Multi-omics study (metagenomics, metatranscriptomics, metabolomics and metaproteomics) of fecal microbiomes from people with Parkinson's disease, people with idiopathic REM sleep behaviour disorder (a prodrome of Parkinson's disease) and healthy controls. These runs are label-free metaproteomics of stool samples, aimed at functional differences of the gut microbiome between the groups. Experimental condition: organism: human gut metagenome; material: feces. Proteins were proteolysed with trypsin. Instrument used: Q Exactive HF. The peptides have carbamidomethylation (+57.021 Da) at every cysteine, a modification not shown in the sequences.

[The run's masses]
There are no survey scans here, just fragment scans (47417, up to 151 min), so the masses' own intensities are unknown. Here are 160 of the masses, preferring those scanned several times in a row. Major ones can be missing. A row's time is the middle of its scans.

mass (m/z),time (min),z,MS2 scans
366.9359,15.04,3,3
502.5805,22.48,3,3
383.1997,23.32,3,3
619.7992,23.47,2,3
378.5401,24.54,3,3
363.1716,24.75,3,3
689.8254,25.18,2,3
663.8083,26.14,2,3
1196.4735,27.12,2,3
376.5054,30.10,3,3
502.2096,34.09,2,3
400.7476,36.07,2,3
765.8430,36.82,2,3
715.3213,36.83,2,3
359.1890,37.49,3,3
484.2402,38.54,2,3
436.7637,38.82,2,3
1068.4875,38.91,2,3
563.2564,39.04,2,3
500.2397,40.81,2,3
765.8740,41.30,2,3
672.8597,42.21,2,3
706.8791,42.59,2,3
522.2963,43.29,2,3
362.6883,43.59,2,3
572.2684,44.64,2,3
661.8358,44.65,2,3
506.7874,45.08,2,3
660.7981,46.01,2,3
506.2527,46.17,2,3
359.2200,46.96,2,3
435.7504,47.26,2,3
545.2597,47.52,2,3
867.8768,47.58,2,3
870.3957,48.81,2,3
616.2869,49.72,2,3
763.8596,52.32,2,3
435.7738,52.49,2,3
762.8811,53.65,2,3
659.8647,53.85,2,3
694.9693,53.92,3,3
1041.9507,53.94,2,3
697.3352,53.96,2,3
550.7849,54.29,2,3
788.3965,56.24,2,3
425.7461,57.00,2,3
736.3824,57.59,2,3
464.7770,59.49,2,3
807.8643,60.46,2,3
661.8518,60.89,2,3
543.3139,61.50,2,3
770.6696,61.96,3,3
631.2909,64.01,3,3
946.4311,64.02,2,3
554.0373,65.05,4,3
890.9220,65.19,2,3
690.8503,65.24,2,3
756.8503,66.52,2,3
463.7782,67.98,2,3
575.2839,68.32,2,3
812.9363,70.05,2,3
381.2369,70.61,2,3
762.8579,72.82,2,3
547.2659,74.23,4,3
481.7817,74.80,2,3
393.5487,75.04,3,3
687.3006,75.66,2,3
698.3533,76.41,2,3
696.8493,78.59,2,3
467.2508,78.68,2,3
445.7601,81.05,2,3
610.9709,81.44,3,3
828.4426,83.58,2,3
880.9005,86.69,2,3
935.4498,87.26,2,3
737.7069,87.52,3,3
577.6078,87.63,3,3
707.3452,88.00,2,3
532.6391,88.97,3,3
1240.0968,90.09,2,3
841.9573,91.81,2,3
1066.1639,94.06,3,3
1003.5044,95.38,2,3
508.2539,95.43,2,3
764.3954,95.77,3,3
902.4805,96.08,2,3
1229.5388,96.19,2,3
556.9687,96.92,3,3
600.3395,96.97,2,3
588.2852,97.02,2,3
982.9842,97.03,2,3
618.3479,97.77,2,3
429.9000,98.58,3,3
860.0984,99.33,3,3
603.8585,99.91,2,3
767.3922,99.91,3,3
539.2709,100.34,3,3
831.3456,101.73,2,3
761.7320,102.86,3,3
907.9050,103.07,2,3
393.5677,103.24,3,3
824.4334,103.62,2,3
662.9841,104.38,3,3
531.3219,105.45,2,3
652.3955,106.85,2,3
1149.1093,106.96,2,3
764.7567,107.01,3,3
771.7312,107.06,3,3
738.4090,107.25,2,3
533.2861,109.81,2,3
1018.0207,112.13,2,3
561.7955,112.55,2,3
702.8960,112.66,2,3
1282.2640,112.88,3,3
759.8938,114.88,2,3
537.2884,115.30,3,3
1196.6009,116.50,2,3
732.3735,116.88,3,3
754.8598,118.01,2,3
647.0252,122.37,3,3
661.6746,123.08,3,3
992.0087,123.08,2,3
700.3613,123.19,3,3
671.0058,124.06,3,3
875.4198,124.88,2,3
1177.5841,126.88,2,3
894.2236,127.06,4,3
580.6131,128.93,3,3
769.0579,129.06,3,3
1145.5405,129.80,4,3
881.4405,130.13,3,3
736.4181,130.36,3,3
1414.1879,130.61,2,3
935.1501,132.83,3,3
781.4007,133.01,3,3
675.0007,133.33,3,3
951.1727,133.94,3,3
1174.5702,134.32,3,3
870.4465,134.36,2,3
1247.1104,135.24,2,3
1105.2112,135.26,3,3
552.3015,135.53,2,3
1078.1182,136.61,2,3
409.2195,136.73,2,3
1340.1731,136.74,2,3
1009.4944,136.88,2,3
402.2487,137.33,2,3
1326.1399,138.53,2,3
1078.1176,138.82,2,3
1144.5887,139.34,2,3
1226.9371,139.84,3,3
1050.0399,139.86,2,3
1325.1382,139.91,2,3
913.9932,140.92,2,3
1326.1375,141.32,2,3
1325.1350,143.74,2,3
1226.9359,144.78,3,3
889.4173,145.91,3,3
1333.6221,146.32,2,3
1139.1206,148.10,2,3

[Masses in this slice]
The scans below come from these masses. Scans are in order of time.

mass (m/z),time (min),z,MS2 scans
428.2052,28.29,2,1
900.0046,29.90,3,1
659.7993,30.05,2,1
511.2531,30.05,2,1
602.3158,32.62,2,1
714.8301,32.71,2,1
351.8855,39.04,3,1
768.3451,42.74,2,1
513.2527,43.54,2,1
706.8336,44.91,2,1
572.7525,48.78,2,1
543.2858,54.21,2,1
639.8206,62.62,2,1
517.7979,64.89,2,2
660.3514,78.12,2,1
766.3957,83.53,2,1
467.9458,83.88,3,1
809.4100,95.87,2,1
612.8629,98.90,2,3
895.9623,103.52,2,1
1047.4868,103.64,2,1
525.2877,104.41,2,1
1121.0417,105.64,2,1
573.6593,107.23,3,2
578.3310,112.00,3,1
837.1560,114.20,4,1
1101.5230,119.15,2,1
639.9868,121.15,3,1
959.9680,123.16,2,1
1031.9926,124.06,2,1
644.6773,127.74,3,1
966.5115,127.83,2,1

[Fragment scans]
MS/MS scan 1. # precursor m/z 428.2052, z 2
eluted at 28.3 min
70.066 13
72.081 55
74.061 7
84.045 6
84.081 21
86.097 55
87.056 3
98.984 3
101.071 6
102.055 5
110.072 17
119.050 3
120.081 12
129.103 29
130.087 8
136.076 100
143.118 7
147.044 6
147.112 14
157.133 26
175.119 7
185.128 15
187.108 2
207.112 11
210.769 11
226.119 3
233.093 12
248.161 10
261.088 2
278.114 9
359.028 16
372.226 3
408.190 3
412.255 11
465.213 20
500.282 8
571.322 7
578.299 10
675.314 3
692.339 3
First choice: YNIGCTK 99%
Fragment assignments:
74.061: Imm-T
84.081: Imm-K-NH3
86.097: Imm-L/I
87.056: Imm-N
129.103: y1-H2O
130.087: y1-NH3
136.076: Imm-Y
147.112: y1
248.161: y2
261.088: b2-NH3
278.114: b2
408.190: y3
465.213: y4
578.299: y5
675.314: y6-NH3
692.339: y6

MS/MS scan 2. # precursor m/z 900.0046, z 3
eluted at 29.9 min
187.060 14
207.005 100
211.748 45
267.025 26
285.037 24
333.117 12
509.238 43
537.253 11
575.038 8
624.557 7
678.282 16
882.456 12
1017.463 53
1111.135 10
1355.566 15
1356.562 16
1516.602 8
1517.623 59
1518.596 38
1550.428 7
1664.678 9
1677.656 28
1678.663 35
First choice: no confident match

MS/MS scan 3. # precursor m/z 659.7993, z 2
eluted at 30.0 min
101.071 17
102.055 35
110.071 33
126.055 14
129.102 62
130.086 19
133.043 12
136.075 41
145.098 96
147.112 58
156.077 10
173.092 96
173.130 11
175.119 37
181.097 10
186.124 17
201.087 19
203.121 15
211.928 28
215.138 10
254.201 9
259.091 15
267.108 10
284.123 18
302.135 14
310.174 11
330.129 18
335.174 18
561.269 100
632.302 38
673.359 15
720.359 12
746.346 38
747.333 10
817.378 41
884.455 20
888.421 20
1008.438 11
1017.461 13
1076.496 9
First choice: TAEEAANAPEGMK 99%
Fragment assignments:
102.055: Imm-E
129.102: y1-H2O
130.086: y1-NH3
145.098: a2
147.112: y1
173.092: b2
201.087: AE internal
259.091: EE internal
284.123: b3-H2O
302.135: b3
330.129: AEE internal
335.174: y3
561.269: y5
632.302: y6
746.346: y7
817.378: y8
888.421: y9
1017.461: y10

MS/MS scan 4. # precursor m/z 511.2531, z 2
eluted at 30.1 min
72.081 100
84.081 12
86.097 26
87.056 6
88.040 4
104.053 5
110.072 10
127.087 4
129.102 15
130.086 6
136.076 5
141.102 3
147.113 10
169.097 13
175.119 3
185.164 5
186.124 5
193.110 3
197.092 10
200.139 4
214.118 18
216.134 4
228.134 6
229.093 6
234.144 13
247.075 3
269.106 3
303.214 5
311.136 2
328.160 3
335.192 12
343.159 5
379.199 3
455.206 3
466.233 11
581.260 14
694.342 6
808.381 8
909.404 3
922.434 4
First choice: VNNLDMTSK 99%
Fragment assignments:
72.081: Imm-V
84.081: Imm-K-NH3
86.097: Imm-L/I
87.056: Imm-N
88.040: Imm-D
104.053: Imm-M
129.102: y1-H2O
130.086: y1-NH3
147.113: y1
186.124: a2
197.092: b2-NH3
200.139: NL-CO internal
214.118: b2
216.134: y2-H2O
228.134: NL internal
229.093: NN internal
234.144: y2
247.075: DM internal
311.136: b3-NH3
328.160: b3
335.192: y3
343.159: NLD internal
466.233: y4
581.260: y5
694.342: y6
808.381: y7
922.434: y8

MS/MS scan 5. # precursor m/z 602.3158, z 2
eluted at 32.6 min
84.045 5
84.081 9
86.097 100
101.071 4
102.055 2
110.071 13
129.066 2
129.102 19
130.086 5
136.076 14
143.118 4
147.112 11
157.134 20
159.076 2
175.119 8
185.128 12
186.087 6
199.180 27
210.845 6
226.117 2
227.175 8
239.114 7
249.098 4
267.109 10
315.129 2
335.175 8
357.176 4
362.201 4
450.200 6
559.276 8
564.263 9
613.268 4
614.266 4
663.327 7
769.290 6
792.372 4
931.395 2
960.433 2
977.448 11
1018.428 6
First choice: IIGQEVSDNTK 99%
Fragment assignments:
84.045: Imm-E-H2O
84.081: Imm-K-NH3
86.097: Imm-L/I
101.071: Imm-Q
102.055: Imm-E
129.102: y1-H2O
130.086: y1-NH3
147.112: y1
186.087: GQ internal
199.180: a2
227.175: b2
315.129: GQE internal
357.176: QEV internal
362.201: y3
564.263: y5
663.327: y6
792.372: y7
960.433: y9-NH3
977.448: y9

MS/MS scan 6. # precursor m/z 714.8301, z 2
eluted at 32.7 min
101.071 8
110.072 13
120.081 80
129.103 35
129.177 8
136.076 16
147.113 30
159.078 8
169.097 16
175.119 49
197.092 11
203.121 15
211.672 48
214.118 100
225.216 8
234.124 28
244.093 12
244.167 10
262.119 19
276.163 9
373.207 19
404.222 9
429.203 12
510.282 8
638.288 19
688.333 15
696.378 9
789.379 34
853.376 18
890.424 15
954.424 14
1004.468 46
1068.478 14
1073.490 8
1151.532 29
First choice: VNFNTTNSM(+15.99)QTR 99%
Fragment assignments:
101.071: Imm-Q
120.081: Imm-F
175.119: y1
197.092: b2-NH3
214.118: b2
234.124: NF-CO internal
262.119: NF internal
276.163: y2
404.222: y3
638.288: y5
688.333: y6-CH4SO
789.379: y7-CH4SO
853.376: y7
890.424: y8-CH4SO
954.424: y8
1004.468: y9-CH4SO
1068.478: y9
1151.532: y10-CH4SO

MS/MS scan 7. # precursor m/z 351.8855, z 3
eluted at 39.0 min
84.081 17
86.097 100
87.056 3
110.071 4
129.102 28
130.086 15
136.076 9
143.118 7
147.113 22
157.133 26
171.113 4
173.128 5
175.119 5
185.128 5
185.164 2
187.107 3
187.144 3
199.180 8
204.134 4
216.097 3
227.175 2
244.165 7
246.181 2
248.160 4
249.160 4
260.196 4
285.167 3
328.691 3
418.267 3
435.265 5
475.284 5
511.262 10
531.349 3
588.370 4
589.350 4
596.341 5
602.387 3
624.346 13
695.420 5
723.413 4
First choice: unidentified

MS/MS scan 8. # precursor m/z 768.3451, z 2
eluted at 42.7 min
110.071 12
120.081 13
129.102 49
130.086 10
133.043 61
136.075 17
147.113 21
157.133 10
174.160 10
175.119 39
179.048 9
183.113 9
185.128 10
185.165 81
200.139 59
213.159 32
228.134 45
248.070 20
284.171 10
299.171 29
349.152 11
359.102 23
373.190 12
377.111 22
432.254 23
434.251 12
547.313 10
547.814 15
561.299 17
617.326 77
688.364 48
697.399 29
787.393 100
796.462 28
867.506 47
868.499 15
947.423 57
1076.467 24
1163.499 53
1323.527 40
First choice: VICSECPEESAVR 99%
Fragment assignments:
133.043: Imm-C(cam)
175.119: y1
185.165: a2
213.159: b2
359.102: CSE-H2O internal
373.190: b3
377.111: CSE internal
432.254: y4
561.299: y5
787.393: y7
947.423: y8
1076.467: y9
1163.499: y10
1323.527: y11

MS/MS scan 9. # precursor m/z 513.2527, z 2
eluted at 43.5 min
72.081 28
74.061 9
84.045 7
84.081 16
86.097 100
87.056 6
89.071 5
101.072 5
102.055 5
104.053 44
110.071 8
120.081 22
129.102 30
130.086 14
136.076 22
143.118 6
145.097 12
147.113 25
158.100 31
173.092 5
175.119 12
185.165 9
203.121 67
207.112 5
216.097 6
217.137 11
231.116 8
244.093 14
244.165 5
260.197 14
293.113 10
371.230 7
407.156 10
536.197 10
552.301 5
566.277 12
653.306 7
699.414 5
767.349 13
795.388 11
First choice: MVNEYEIK 95%
Fragment assignments:
72.081: Imm-V
84.045: Imm-E-H2O
84.081: Imm-K-NH3
86.097: Imm-L/I
87.056: Imm-N
102.055: Imm-E
104.053: Imm-M
129.102: y1-H2O
130.086: y1-NH3
136.076: Imm-Y
147.113: y1
203.121: a2
216.097: NE-CO internal
231.116: b2
244.093: NE internal
260.197: y2
293.113: EY internal
371.230: y3-H2O
407.156: NEY internal
536.197: NEYE internal
552.301: y4
795.388: y6

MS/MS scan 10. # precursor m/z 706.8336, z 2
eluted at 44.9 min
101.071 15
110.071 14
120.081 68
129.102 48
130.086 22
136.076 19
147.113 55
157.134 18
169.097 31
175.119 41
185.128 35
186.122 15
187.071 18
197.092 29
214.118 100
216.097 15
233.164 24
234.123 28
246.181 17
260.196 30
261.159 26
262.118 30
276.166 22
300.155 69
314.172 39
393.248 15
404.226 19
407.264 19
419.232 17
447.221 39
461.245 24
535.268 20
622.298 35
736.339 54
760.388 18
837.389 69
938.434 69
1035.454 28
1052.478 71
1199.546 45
Against scan 6, this peptide measures about 15.99 Da lighter. Shared peaks include that scan's b2, y1, y2 and y3. Shifted by that mass: that scan's y5 to 622.298, y7 to 837.389, y8 to 938.434, y9 to 1052.478.
First choice: VNFNTTNSMQTR 99%
Fragment assignments:
101.071: Imm-Q
120.081: Imm-F
175.119: y1
186.122: a2
197.092: b2-NH3
214.118: b2
216.097: NT internal
234.123: NF-CO internal
262.118: NF internal
276.166: y2
404.226: y3
535.268: y4
622.298: y5
736.339: y6
837.389: y7
938.434: y8
1035.454: y9-NH3
1052.478: y9
1199.546: y10

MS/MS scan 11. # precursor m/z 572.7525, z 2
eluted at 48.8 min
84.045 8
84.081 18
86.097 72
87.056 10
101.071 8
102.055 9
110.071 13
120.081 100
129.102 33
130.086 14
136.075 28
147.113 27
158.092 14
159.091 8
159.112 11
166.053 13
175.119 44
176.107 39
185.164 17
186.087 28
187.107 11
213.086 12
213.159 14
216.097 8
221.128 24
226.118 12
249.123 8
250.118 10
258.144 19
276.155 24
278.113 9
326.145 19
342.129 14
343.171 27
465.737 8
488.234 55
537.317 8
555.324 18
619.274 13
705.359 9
First choice: FTNYMPDEK 99%
Fragment assignments:
84.045: Imm-E-H2O
84.081: Imm-K-NH3
87.056: Imm-N
102.055: Imm-E
120.081: Imm-F
129.102: y1-H2O
130.086: y1-NH3
136.075: Imm-Y
147.113: y1
221.128: a2
249.123: b2
258.144: y2-H2O
276.155: y2
342.129: PDE internal
488.234: y4
619.274: y5

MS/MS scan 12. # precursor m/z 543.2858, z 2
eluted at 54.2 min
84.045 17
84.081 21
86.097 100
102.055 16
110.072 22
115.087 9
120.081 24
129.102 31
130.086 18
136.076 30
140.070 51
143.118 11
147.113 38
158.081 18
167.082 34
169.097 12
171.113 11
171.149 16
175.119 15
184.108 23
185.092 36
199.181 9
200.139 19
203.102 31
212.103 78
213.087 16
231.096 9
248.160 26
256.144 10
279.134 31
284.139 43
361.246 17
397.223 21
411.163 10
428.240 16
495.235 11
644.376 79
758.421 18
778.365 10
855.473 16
First choice: ETPNPWITK 99%
Fragment assignments:
84.045: Imm-E-H2O
84.081: Imm-K-NH3
86.097: Imm-L/I
102.055: a1
129.102: y1-H2O
130.086: y1-NH3
147.113: y1
203.102: a2
213.087: b2-H2O
231.096: b2
248.160: y2
361.246: y3
397.223: PWI internal
428.240: y7(2+)
495.235: PNPW internal
644.376: y5
758.421: y6
855.473: y7

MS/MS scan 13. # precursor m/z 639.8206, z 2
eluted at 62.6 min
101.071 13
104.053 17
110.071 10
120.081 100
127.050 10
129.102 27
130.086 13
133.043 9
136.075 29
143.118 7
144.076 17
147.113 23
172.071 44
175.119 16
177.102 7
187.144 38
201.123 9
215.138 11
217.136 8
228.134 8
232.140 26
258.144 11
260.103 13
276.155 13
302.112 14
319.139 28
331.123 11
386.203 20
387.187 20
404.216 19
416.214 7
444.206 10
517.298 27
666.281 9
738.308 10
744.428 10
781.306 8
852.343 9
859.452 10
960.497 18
First choice: NGFTDNIIQEK 99%
Fragment assignments:
101.071: Imm-Q
120.081: Imm-F
129.102: y1-H2O
130.086: y1-NH3
144.076: a2
147.113: y1
172.071: b2
228.134: NI internal
258.144: y2-H2O
276.155: y2
302.112: b3-NH3
319.139: b3
331.123: TDN internal
386.203: y3-H2O
387.187: y3-NH3
404.216: y3
444.206: TDNI internal
517.298: y4
744.428: y6
859.452: y7
960.497: y8

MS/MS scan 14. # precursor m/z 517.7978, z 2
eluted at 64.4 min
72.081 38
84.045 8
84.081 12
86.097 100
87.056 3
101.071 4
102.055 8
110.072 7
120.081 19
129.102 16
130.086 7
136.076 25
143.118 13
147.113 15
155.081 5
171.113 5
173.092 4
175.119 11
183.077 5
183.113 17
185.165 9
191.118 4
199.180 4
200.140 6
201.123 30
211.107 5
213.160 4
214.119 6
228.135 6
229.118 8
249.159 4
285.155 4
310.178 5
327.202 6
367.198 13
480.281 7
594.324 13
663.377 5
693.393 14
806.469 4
First choice: EVIVNIGYK 99%
Fragment assignments:
72.081: Imm-V
84.045: Imm-E-H2O
84.081: Imm-K-NH3
86.097: Imm-L/I
87.056: Imm-N
102.055: a1
129.102: y1-H2O
130.086: y1-NH3
136.076: Imm-Y
143.118: IG-CO internal
147.113: y1
171.113: IG internal
185.165: VI-CO internal
200.140: NI-CO internal
201.123: a2
211.107: b2-H2O
213.160: VI internal
214.119: VN internal
228.135: NI internal
229.118: b2
285.155: NIG internal
310.178: y2
327.202: IVN internal
367.198: y3
480.281: y4
594.324: y5
693.393: y6
806.469: y7

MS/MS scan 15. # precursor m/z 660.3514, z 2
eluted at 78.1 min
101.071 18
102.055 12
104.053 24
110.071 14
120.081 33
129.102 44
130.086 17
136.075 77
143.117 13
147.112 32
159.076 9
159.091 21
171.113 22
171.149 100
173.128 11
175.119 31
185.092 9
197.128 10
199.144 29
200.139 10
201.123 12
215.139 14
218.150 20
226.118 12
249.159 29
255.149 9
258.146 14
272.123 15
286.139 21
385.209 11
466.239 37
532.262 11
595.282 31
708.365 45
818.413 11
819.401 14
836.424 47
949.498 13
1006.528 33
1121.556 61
First choice: VVDGLQIEGSFR 99%
Fragment assignments:
101.071: Imm-Q
102.055: Imm-E
120.081: Imm-F
143.117: GL-CO internal
171.113: GL internal
171.149: a2
175.119: y1
199.144: b2
272.123: VDG internal
286.139: DGL internal
385.209: VDGL internal
466.239: y4
595.282: y5
708.365: y6
818.413: y7-H2O
819.401: y7-NH3
836.424: y7
1006.528: y9
1121.556: y10

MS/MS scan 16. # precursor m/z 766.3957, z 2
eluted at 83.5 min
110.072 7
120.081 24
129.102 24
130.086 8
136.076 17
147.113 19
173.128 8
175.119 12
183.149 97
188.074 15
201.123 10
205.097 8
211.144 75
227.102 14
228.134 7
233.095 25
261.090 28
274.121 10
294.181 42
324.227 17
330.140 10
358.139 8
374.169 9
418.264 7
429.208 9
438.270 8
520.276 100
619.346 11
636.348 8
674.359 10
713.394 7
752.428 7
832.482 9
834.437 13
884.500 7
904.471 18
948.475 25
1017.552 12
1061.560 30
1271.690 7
First choice: MEPIINSQVPEFK 99%
Fragment assignments:
120.081: Imm-F
129.102: y1-H2O
130.086: y1-NH3
147.113: y1
183.149: PI-CO internal
211.144: PI internal
227.102: EP internal
228.134: IN internal
233.095: a2
261.090: b2
294.181: y2
324.227: PII internal
330.140: NSQ internal
358.139: b3
374.169: PEF internal
429.208: NSQV internal
438.270: PIIN internal
520.276: y4
619.346: y5
636.348: y11(2+)
834.437: y7
948.475: y8
1061.560: y9
1271.690: y11

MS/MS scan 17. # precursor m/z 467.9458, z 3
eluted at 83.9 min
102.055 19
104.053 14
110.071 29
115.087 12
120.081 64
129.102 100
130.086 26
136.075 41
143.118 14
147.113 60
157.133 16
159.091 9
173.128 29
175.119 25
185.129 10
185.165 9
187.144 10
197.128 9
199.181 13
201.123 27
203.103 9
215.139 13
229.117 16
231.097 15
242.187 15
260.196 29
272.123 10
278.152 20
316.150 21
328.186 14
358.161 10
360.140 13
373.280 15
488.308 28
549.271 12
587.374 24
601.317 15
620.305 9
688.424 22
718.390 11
First choice: LKTEELTVDLLK 99%
Fragment assignments:
102.055: Imm-E
129.102: y1-H2O
130.086: y1-NH3
147.113: y1
187.144: y3(2+)
242.187: b2
260.196: y2
316.150: TVD internal
328.186: VDL internal
360.140: TEE internal
373.280: y3
488.308: y4
587.374: y5
601.317: b5
688.424: y6

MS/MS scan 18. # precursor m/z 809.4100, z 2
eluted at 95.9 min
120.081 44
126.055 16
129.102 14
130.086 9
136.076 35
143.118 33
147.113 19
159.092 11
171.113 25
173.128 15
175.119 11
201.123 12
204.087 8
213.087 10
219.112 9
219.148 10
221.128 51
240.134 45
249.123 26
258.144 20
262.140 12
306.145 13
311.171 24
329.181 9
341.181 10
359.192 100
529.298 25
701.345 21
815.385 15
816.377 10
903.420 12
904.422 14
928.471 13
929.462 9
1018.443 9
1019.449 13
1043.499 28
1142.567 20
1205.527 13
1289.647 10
First choice: GLSAFVDLNGDGLPDK 99%
Fragment assignments:
120.081: Imm-F
129.102: y1-H2O
130.086: y1-NH3
143.118: a2
147.113: y1
171.113: b2
173.128: LS-CO internal
201.123: LS internal
213.087: PD internal
219.112: AF internal
240.134: b3-H2O
258.144: b3
262.140: y2
306.145: SAF internal
311.171: b4-H2O
329.181: b4
341.181: y3-H2O
359.192: y3
529.298: y5
701.345: y7
815.385: y8
928.471: y9
1043.499: y10
1142.567: y11

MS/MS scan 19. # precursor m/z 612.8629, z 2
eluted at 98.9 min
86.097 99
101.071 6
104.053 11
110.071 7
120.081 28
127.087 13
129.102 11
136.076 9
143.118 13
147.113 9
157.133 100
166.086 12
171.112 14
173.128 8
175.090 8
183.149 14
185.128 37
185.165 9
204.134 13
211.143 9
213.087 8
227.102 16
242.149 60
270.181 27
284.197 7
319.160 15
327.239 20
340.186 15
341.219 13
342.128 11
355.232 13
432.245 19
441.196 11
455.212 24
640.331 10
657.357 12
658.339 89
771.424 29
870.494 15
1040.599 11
First choice: no reliable match

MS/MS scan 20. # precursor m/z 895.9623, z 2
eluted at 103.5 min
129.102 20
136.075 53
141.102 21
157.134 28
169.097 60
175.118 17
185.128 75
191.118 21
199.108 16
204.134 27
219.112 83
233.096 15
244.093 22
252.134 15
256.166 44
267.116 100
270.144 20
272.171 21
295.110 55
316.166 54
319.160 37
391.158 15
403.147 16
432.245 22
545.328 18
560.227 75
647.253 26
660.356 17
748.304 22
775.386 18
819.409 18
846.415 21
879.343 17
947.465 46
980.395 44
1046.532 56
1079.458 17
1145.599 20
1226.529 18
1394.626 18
First choice: LAAFDQVVTADDLIDGK 99%
Fragment assignments:
129.102: y1-H2O
157.134: a2
185.128: b2
204.134: y2
256.166: b3
319.160: y3
391.158: FDQ internal
403.147: TADD internal
432.245: y4
545.328: y5
660.356: y6
775.386: y7
846.415: y8
947.465: y9
1046.532: y10
1145.599: y11

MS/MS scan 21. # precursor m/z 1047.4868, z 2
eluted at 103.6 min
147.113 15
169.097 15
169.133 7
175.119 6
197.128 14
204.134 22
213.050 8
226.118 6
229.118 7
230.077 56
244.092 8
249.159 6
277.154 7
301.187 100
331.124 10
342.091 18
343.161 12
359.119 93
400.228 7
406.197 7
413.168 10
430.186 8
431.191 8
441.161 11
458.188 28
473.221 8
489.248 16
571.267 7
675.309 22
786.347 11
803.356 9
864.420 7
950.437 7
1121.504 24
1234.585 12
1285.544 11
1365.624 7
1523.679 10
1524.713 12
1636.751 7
First choice: DNEVLGTMIGNFQGEGMPGK 99%
Fragment assignments:
147.113: y1
204.134: y2
213.050: b2-NH3
229.118: EV internal
230.077: b2
244.092: NE internal
301.187: y3
331.124: a3
342.091: b3-NH3
343.161: NEV internal
359.119: b3
441.161: b4-NH3
458.188: b4
489.248: y5
571.267: b5
675.309: y7
786.347: y8-NH3
950.437: y9
1121.504: y11
1234.585: y12
1365.624: y13

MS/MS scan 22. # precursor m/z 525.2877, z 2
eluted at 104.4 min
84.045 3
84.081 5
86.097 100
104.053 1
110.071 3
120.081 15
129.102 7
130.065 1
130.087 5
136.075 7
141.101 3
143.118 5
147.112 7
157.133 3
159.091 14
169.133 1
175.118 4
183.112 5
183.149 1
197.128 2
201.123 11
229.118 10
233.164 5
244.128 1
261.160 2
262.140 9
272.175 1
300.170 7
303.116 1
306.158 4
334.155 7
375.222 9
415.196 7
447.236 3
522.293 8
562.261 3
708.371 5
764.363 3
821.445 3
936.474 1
First choice: IDLWFIDK 65%; else IDIWFIDK 35%
These differ only by I and L, which have the same mass.
Fragment assignments under the best match:
84.081: Imm-K-NH3
86.097: Imm-L/I
120.081: Imm-F
129.102: y1-H2O
130.087: y1-NH3
147.112: y1
159.091: Imm-W
201.123: a2
229.118: b2
233.164: FI-CO internal
244.128: y2-H2O
261.160: FI internal
262.140: y2
272.175: LW-CO internal
300.170: LW internal
306.158: WF-CO internal
334.155: WF internal
375.222: y3
415.196: DLW internal
447.236: LWF internal
522.293: y4
562.261: DLWF internal
708.371: y5
821.445: y6
936.474: y7

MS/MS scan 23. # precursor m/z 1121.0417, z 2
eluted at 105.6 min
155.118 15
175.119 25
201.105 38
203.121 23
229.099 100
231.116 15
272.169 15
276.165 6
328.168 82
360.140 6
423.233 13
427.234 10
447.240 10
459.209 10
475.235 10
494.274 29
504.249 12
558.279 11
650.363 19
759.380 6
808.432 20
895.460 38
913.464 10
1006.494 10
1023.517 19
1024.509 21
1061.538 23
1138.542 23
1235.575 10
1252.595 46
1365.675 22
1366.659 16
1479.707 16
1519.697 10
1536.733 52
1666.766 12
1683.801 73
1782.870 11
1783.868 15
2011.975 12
First choice: VMPMVFGNLNNESGTGVAFTR 99%
Fragment assignments:
175.119: y1
201.105: MP-CO internal
203.121: a2
229.099: MP internal
231.116: b2
276.165: y2
328.168: b3
360.140: MPM internal
423.233: y3
459.209: b4
475.235: PMVF internal
494.274: y4
504.249: y10-NH3(2+)
558.279: b5
650.363: y6
808.432: y8
895.460: y9
1006.494: y10-H2O
1024.509: y10
1138.542: y11
1235.575: y12-NH3
1252.595: y12
1365.675: y13
1479.707: y14
1519.697: y15-NH3
1536.733: y15
1666.766: y16-NH3
1683.801: y16
1782.870: y17
1783.868: y17+i

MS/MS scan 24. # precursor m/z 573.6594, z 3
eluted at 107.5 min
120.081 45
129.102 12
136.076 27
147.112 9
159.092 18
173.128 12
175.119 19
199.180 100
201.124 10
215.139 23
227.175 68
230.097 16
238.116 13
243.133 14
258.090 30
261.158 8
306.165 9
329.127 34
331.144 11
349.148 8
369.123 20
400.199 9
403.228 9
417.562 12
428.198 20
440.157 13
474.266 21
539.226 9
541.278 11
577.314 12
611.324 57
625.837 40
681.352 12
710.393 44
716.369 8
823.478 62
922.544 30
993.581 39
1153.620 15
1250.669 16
First choice: ILIEPCAVLVHAVER 99%
Fragment assignments:
175.119: y1
199.180: a2
215.139: IE-CO internal
227.175: b2
230.097: PC-CO internal
243.133: IE internal
258.090: PC internal
306.165: y5(2+)
329.127: PCA internal
331.144: CAV internal
403.228: y3
428.198: PCAV internal
474.266: y4
541.278: PCAVL internal
577.314: y10(2+)
611.324: y5
625.837: y11(2+)
681.352: y12-H2O(2+)
710.393: y6
823.478: y7
922.544: y8
993.581: y9
1153.620: y10
1250.669: y11

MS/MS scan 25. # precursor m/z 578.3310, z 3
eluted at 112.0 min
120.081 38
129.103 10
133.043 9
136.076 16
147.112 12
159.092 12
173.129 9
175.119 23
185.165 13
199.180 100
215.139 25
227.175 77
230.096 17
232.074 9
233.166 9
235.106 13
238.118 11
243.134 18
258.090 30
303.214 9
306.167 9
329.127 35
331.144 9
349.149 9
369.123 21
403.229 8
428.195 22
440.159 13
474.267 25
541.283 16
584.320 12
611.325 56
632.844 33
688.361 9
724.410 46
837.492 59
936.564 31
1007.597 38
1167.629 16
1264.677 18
First choice: none found

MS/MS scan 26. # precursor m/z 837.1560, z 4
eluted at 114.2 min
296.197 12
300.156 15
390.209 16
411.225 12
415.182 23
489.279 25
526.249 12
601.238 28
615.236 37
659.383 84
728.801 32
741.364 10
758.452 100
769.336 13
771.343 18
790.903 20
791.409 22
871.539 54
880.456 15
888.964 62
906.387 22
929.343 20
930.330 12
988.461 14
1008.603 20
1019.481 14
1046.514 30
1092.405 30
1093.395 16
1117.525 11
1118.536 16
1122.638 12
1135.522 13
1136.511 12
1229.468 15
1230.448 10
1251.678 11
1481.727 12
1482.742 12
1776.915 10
First choice: DALDMMHDYHIGGIPVVDDENHLVGIVTNR 99%
Fragment assignments:
296.197: PVV internal
300.156: b3
390.209: y3
411.225: PVVD internal
415.182: b4
489.279: y4
526.249: PVVDD internal
615.236: b10(2+)
659.383: y6
728.801: b13(2+)
741.364: y13(2+)
758.452: y7
790.903: y14(2+)
791.409: y14(2+)+i
871.539: y8
880.456: y16-NH3(2+)
888.964: y16(2+)
929.343: b8
1008.603: y9
1092.405: b9
1122.638: y10
1229.468: b10
1251.678: y11
1481.727: y13
1482.742: y13+i
1776.915: y16

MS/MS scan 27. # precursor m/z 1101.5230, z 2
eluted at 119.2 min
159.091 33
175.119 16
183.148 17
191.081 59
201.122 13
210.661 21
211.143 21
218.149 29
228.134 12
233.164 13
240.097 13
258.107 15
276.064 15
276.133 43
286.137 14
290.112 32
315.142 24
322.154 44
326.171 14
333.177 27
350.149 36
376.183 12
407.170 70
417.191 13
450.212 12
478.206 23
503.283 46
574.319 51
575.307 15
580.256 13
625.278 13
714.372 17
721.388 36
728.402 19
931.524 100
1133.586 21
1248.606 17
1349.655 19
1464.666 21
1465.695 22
First choice: YWGAFLDTDSDPLFAGIDAK 99%
Fragment assignments:
159.091: Imm-W
183.148: PL-CO internal
201.122: y2-NH3
211.143: PL internal
218.149: y2
276.133: GAF internal
286.137: GID internal
315.142: WGA internal
322.154: a2
326.171: DPL internal
333.177: y3
350.149: b2
407.170: b3
450.212: a4
478.206: b4
503.283: y5
574.319: y6
625.278: b5
721.388: y7
931.524: y9
1133.586: y11
1248.606: y12
1349.655: y13

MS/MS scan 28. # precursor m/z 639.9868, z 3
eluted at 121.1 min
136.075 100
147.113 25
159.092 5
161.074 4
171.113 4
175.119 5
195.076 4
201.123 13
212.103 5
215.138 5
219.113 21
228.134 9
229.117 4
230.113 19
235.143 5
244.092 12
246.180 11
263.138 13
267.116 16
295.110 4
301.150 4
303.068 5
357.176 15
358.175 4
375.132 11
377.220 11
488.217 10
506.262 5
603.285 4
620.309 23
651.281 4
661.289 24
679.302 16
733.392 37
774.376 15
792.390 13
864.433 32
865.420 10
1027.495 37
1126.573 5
First choice: TQATGYGLVYMLNEMVK 99%
Fragment assignments:
136.075: Imm-Y
147.113: y1
171.113: GL internal
212.103: b2-H2O
228.134: LN internal
230.113: b2
235.143: VY-CO internal
244.092: NE internal
246.180: y2
263.138: VY internal
267.116: YM-CO internal
295.110: YM internal
301.150: b3
357.176: LNE internal
375.132: NEM internal
377.220: y3
488.217: MLNE internal
506.262: y4
603.285: y5-NH3
620.309: y5
661.289: b7-H2O
679.302: b7
733.392: y6
774.376: b8-H2O
792.390: b8
864.433: y7
1027.495: y8
1126.573: y9

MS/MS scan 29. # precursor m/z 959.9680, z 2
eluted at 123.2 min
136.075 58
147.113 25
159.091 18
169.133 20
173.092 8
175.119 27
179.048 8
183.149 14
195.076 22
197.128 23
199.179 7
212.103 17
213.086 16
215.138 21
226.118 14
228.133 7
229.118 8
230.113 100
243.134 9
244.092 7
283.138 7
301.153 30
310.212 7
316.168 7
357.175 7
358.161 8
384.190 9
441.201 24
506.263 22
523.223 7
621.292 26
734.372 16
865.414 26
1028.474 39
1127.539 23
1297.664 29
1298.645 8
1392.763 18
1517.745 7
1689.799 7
Compared with scan 28, the neutral mass is about 0.98 Da heavier. The peaks in common include scan 28's b2, b3, y1 and y4. Moved by the same mass: scan 28's y5 to 621.292, y6 to 734.372, y7 to 865.414, y8 to 1028.474, y9 to 1127.539.
First choice: TQATGYGLVYMLN(+0.98)EMVK 99%
Fragment assignments:
136.075: Imm-Y
147.113: y1
173.092: AT internal
212.103: b2-H2O
213.086: b2-NH3
229.118: LN(+0.98) internal
230.113: b2
283.138: b3-H2O
301.153: b3
358.161: LN(+0.98)E internal
384.190: b4-H2O
441.201: b5-H2O
506.263: y4
523.223: YMLN(+0.98) internal
621.292: y5
734.372: y6
865.414: y7
1028.474: y8
1127.539: y9
1297.664: y11
1298.645: b12
1517.745: y13
1689.799: y15

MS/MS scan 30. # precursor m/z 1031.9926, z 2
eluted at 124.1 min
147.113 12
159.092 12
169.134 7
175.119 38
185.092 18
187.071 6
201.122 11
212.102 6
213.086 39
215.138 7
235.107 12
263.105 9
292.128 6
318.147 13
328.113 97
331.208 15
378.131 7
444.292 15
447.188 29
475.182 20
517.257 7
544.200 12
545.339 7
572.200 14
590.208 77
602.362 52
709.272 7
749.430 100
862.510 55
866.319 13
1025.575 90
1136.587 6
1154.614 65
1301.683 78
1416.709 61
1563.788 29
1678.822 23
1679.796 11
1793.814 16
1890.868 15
First choice: ATPDDFDFEYIFGTLGVR 99%
Fragment assignments:
175.119: y1
185.092: PD-CO internal
213.086: PD internal
215.138: TL internal
328.113: PDD internal
331.208: y3
378.131: DDF internal
444.292: y4
475.182: PDDF internal
545.339: y5
590.208: PDDFD internal
602.362: y6
749.430: y7
862.510: y8
1025.575: y9
1154.614: y10
1301.683: y11
1416.709: y12
1563.788: y13
1678.822: y14
1793.814: y15
1890.868: y16

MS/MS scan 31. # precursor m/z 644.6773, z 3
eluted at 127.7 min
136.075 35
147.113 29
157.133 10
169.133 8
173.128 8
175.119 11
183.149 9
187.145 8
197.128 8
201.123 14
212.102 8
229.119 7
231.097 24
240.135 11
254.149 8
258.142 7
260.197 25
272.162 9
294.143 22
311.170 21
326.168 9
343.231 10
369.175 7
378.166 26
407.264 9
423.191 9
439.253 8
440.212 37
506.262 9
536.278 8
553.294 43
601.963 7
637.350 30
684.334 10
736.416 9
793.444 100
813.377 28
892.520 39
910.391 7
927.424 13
First choice: NPVELMENIVGVTEFLK 99%
Fragment assignments:
147.113: y1
169.133: PV-CO internal
173.128: VT-CO internal
197.128: PV internal
201.123: VT internal
212.102: b2
229.119: VE internal
231.097: TE internal
240.135: GVT-H2O internal
258.142: GVT internal
260.197: y2
294.143: b3-NH3
311.170: b3
326.168: PVE internal
378.166: TEF internal
407.264: y3
423.191: b4-NH3
439.253: PVEL internal
440.212: b4
536.278: b5-NH3
553.294: b5
637.350: y5
684.334: b6
736.416: y6
793.444: y7
813.377: b7
892.520: y8
910.391: b8-NH3
927.424: b8

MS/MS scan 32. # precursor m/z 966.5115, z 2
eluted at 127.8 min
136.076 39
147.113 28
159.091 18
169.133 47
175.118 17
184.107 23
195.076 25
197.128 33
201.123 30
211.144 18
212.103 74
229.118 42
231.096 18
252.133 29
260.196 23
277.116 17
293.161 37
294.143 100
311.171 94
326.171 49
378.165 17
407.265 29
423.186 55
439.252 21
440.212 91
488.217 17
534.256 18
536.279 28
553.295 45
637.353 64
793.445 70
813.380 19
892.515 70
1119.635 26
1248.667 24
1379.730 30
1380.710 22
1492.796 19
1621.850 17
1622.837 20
The same neutral mass as scan 31, in a different charge state and at about the same time. The peaks in common include scan 31's b5, b7, y1, y2, y3, y5, y7 and y8.
First choice: NPVELMENIVGVTEFLK 99%
Fragment assignments:
147.113: y1
169.133: PV-CO internal
184.107: a2
195.076: b2-NH3
197.128: PV internal
201.123: VT internal
212.103: b2
229.118: VE internal
231.096: TE internal
260.196: y2
277.116: EF internal
293.161: b3-H2O
294.143: b3-NH3
311.171: b3
326.171: PVE internal
378.165: TEF internal
407.265: y3
423.186: b4-NH3
439.252: PVEL internal
440.212: b4
488.217: LMEN internal
536.279: b5-NH3
553.295: b5
637.353: y5
793.445: y7
813.380: b7
892.515: y8
1119.635: y10
1248.667: y11
1379.730: y12
1492.796: y13
1621.850: y14

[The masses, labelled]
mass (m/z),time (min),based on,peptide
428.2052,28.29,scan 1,YNIGCTK
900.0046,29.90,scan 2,not assigned
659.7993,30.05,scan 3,TAEEAANAPEGMK
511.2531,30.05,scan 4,VNNLDMTSK
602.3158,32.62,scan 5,IIGQEVSDNTK
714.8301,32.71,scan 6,VNFNTTNSM(+15.99)QTR
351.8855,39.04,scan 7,not assigned
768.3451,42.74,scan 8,VICSECPEESAVR
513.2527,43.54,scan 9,MVNEYEIK
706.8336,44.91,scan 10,VNFNTTNSMQTR
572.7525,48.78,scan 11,FTNYMPDEK
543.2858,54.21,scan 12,ETPNPWITK
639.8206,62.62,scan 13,NGFTDNIIQEK
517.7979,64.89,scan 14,EVIVNIGYK
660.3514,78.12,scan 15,VVDGLQIEGSFR
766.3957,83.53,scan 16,MEPIINSQVPEFK
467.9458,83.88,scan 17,LKTEELTVDLLK
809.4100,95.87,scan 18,GLSAFVDLNGDGLPDK
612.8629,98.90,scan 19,not assigned
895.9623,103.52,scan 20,LAAFDQVVTADDLIDGK
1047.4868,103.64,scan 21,DNEVLGTMIGNFQGEGMPGK
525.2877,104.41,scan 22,IDLWFIDK (I or L uncertain)
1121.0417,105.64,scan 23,VMPMVFGNLNNESGTGVAFTR
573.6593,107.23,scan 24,ILIEPCAVLVHAVER
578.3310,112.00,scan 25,not assigned
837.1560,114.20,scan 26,DALDMMHDYHIGGIPVVDDENHLVGIVTNR
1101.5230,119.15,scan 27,YWGAFLDTDSDPLFAGIDAK
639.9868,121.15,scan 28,TQATGYGLVYMLNEMVK
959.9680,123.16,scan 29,TQATGYGLVYMLN(+0.98)EMVK
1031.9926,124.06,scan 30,ATPDDFDFEYIFGTLGVR
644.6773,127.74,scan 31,NPVELMENIVGVTEFLK
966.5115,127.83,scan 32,NPVELMENIVGVTEFLK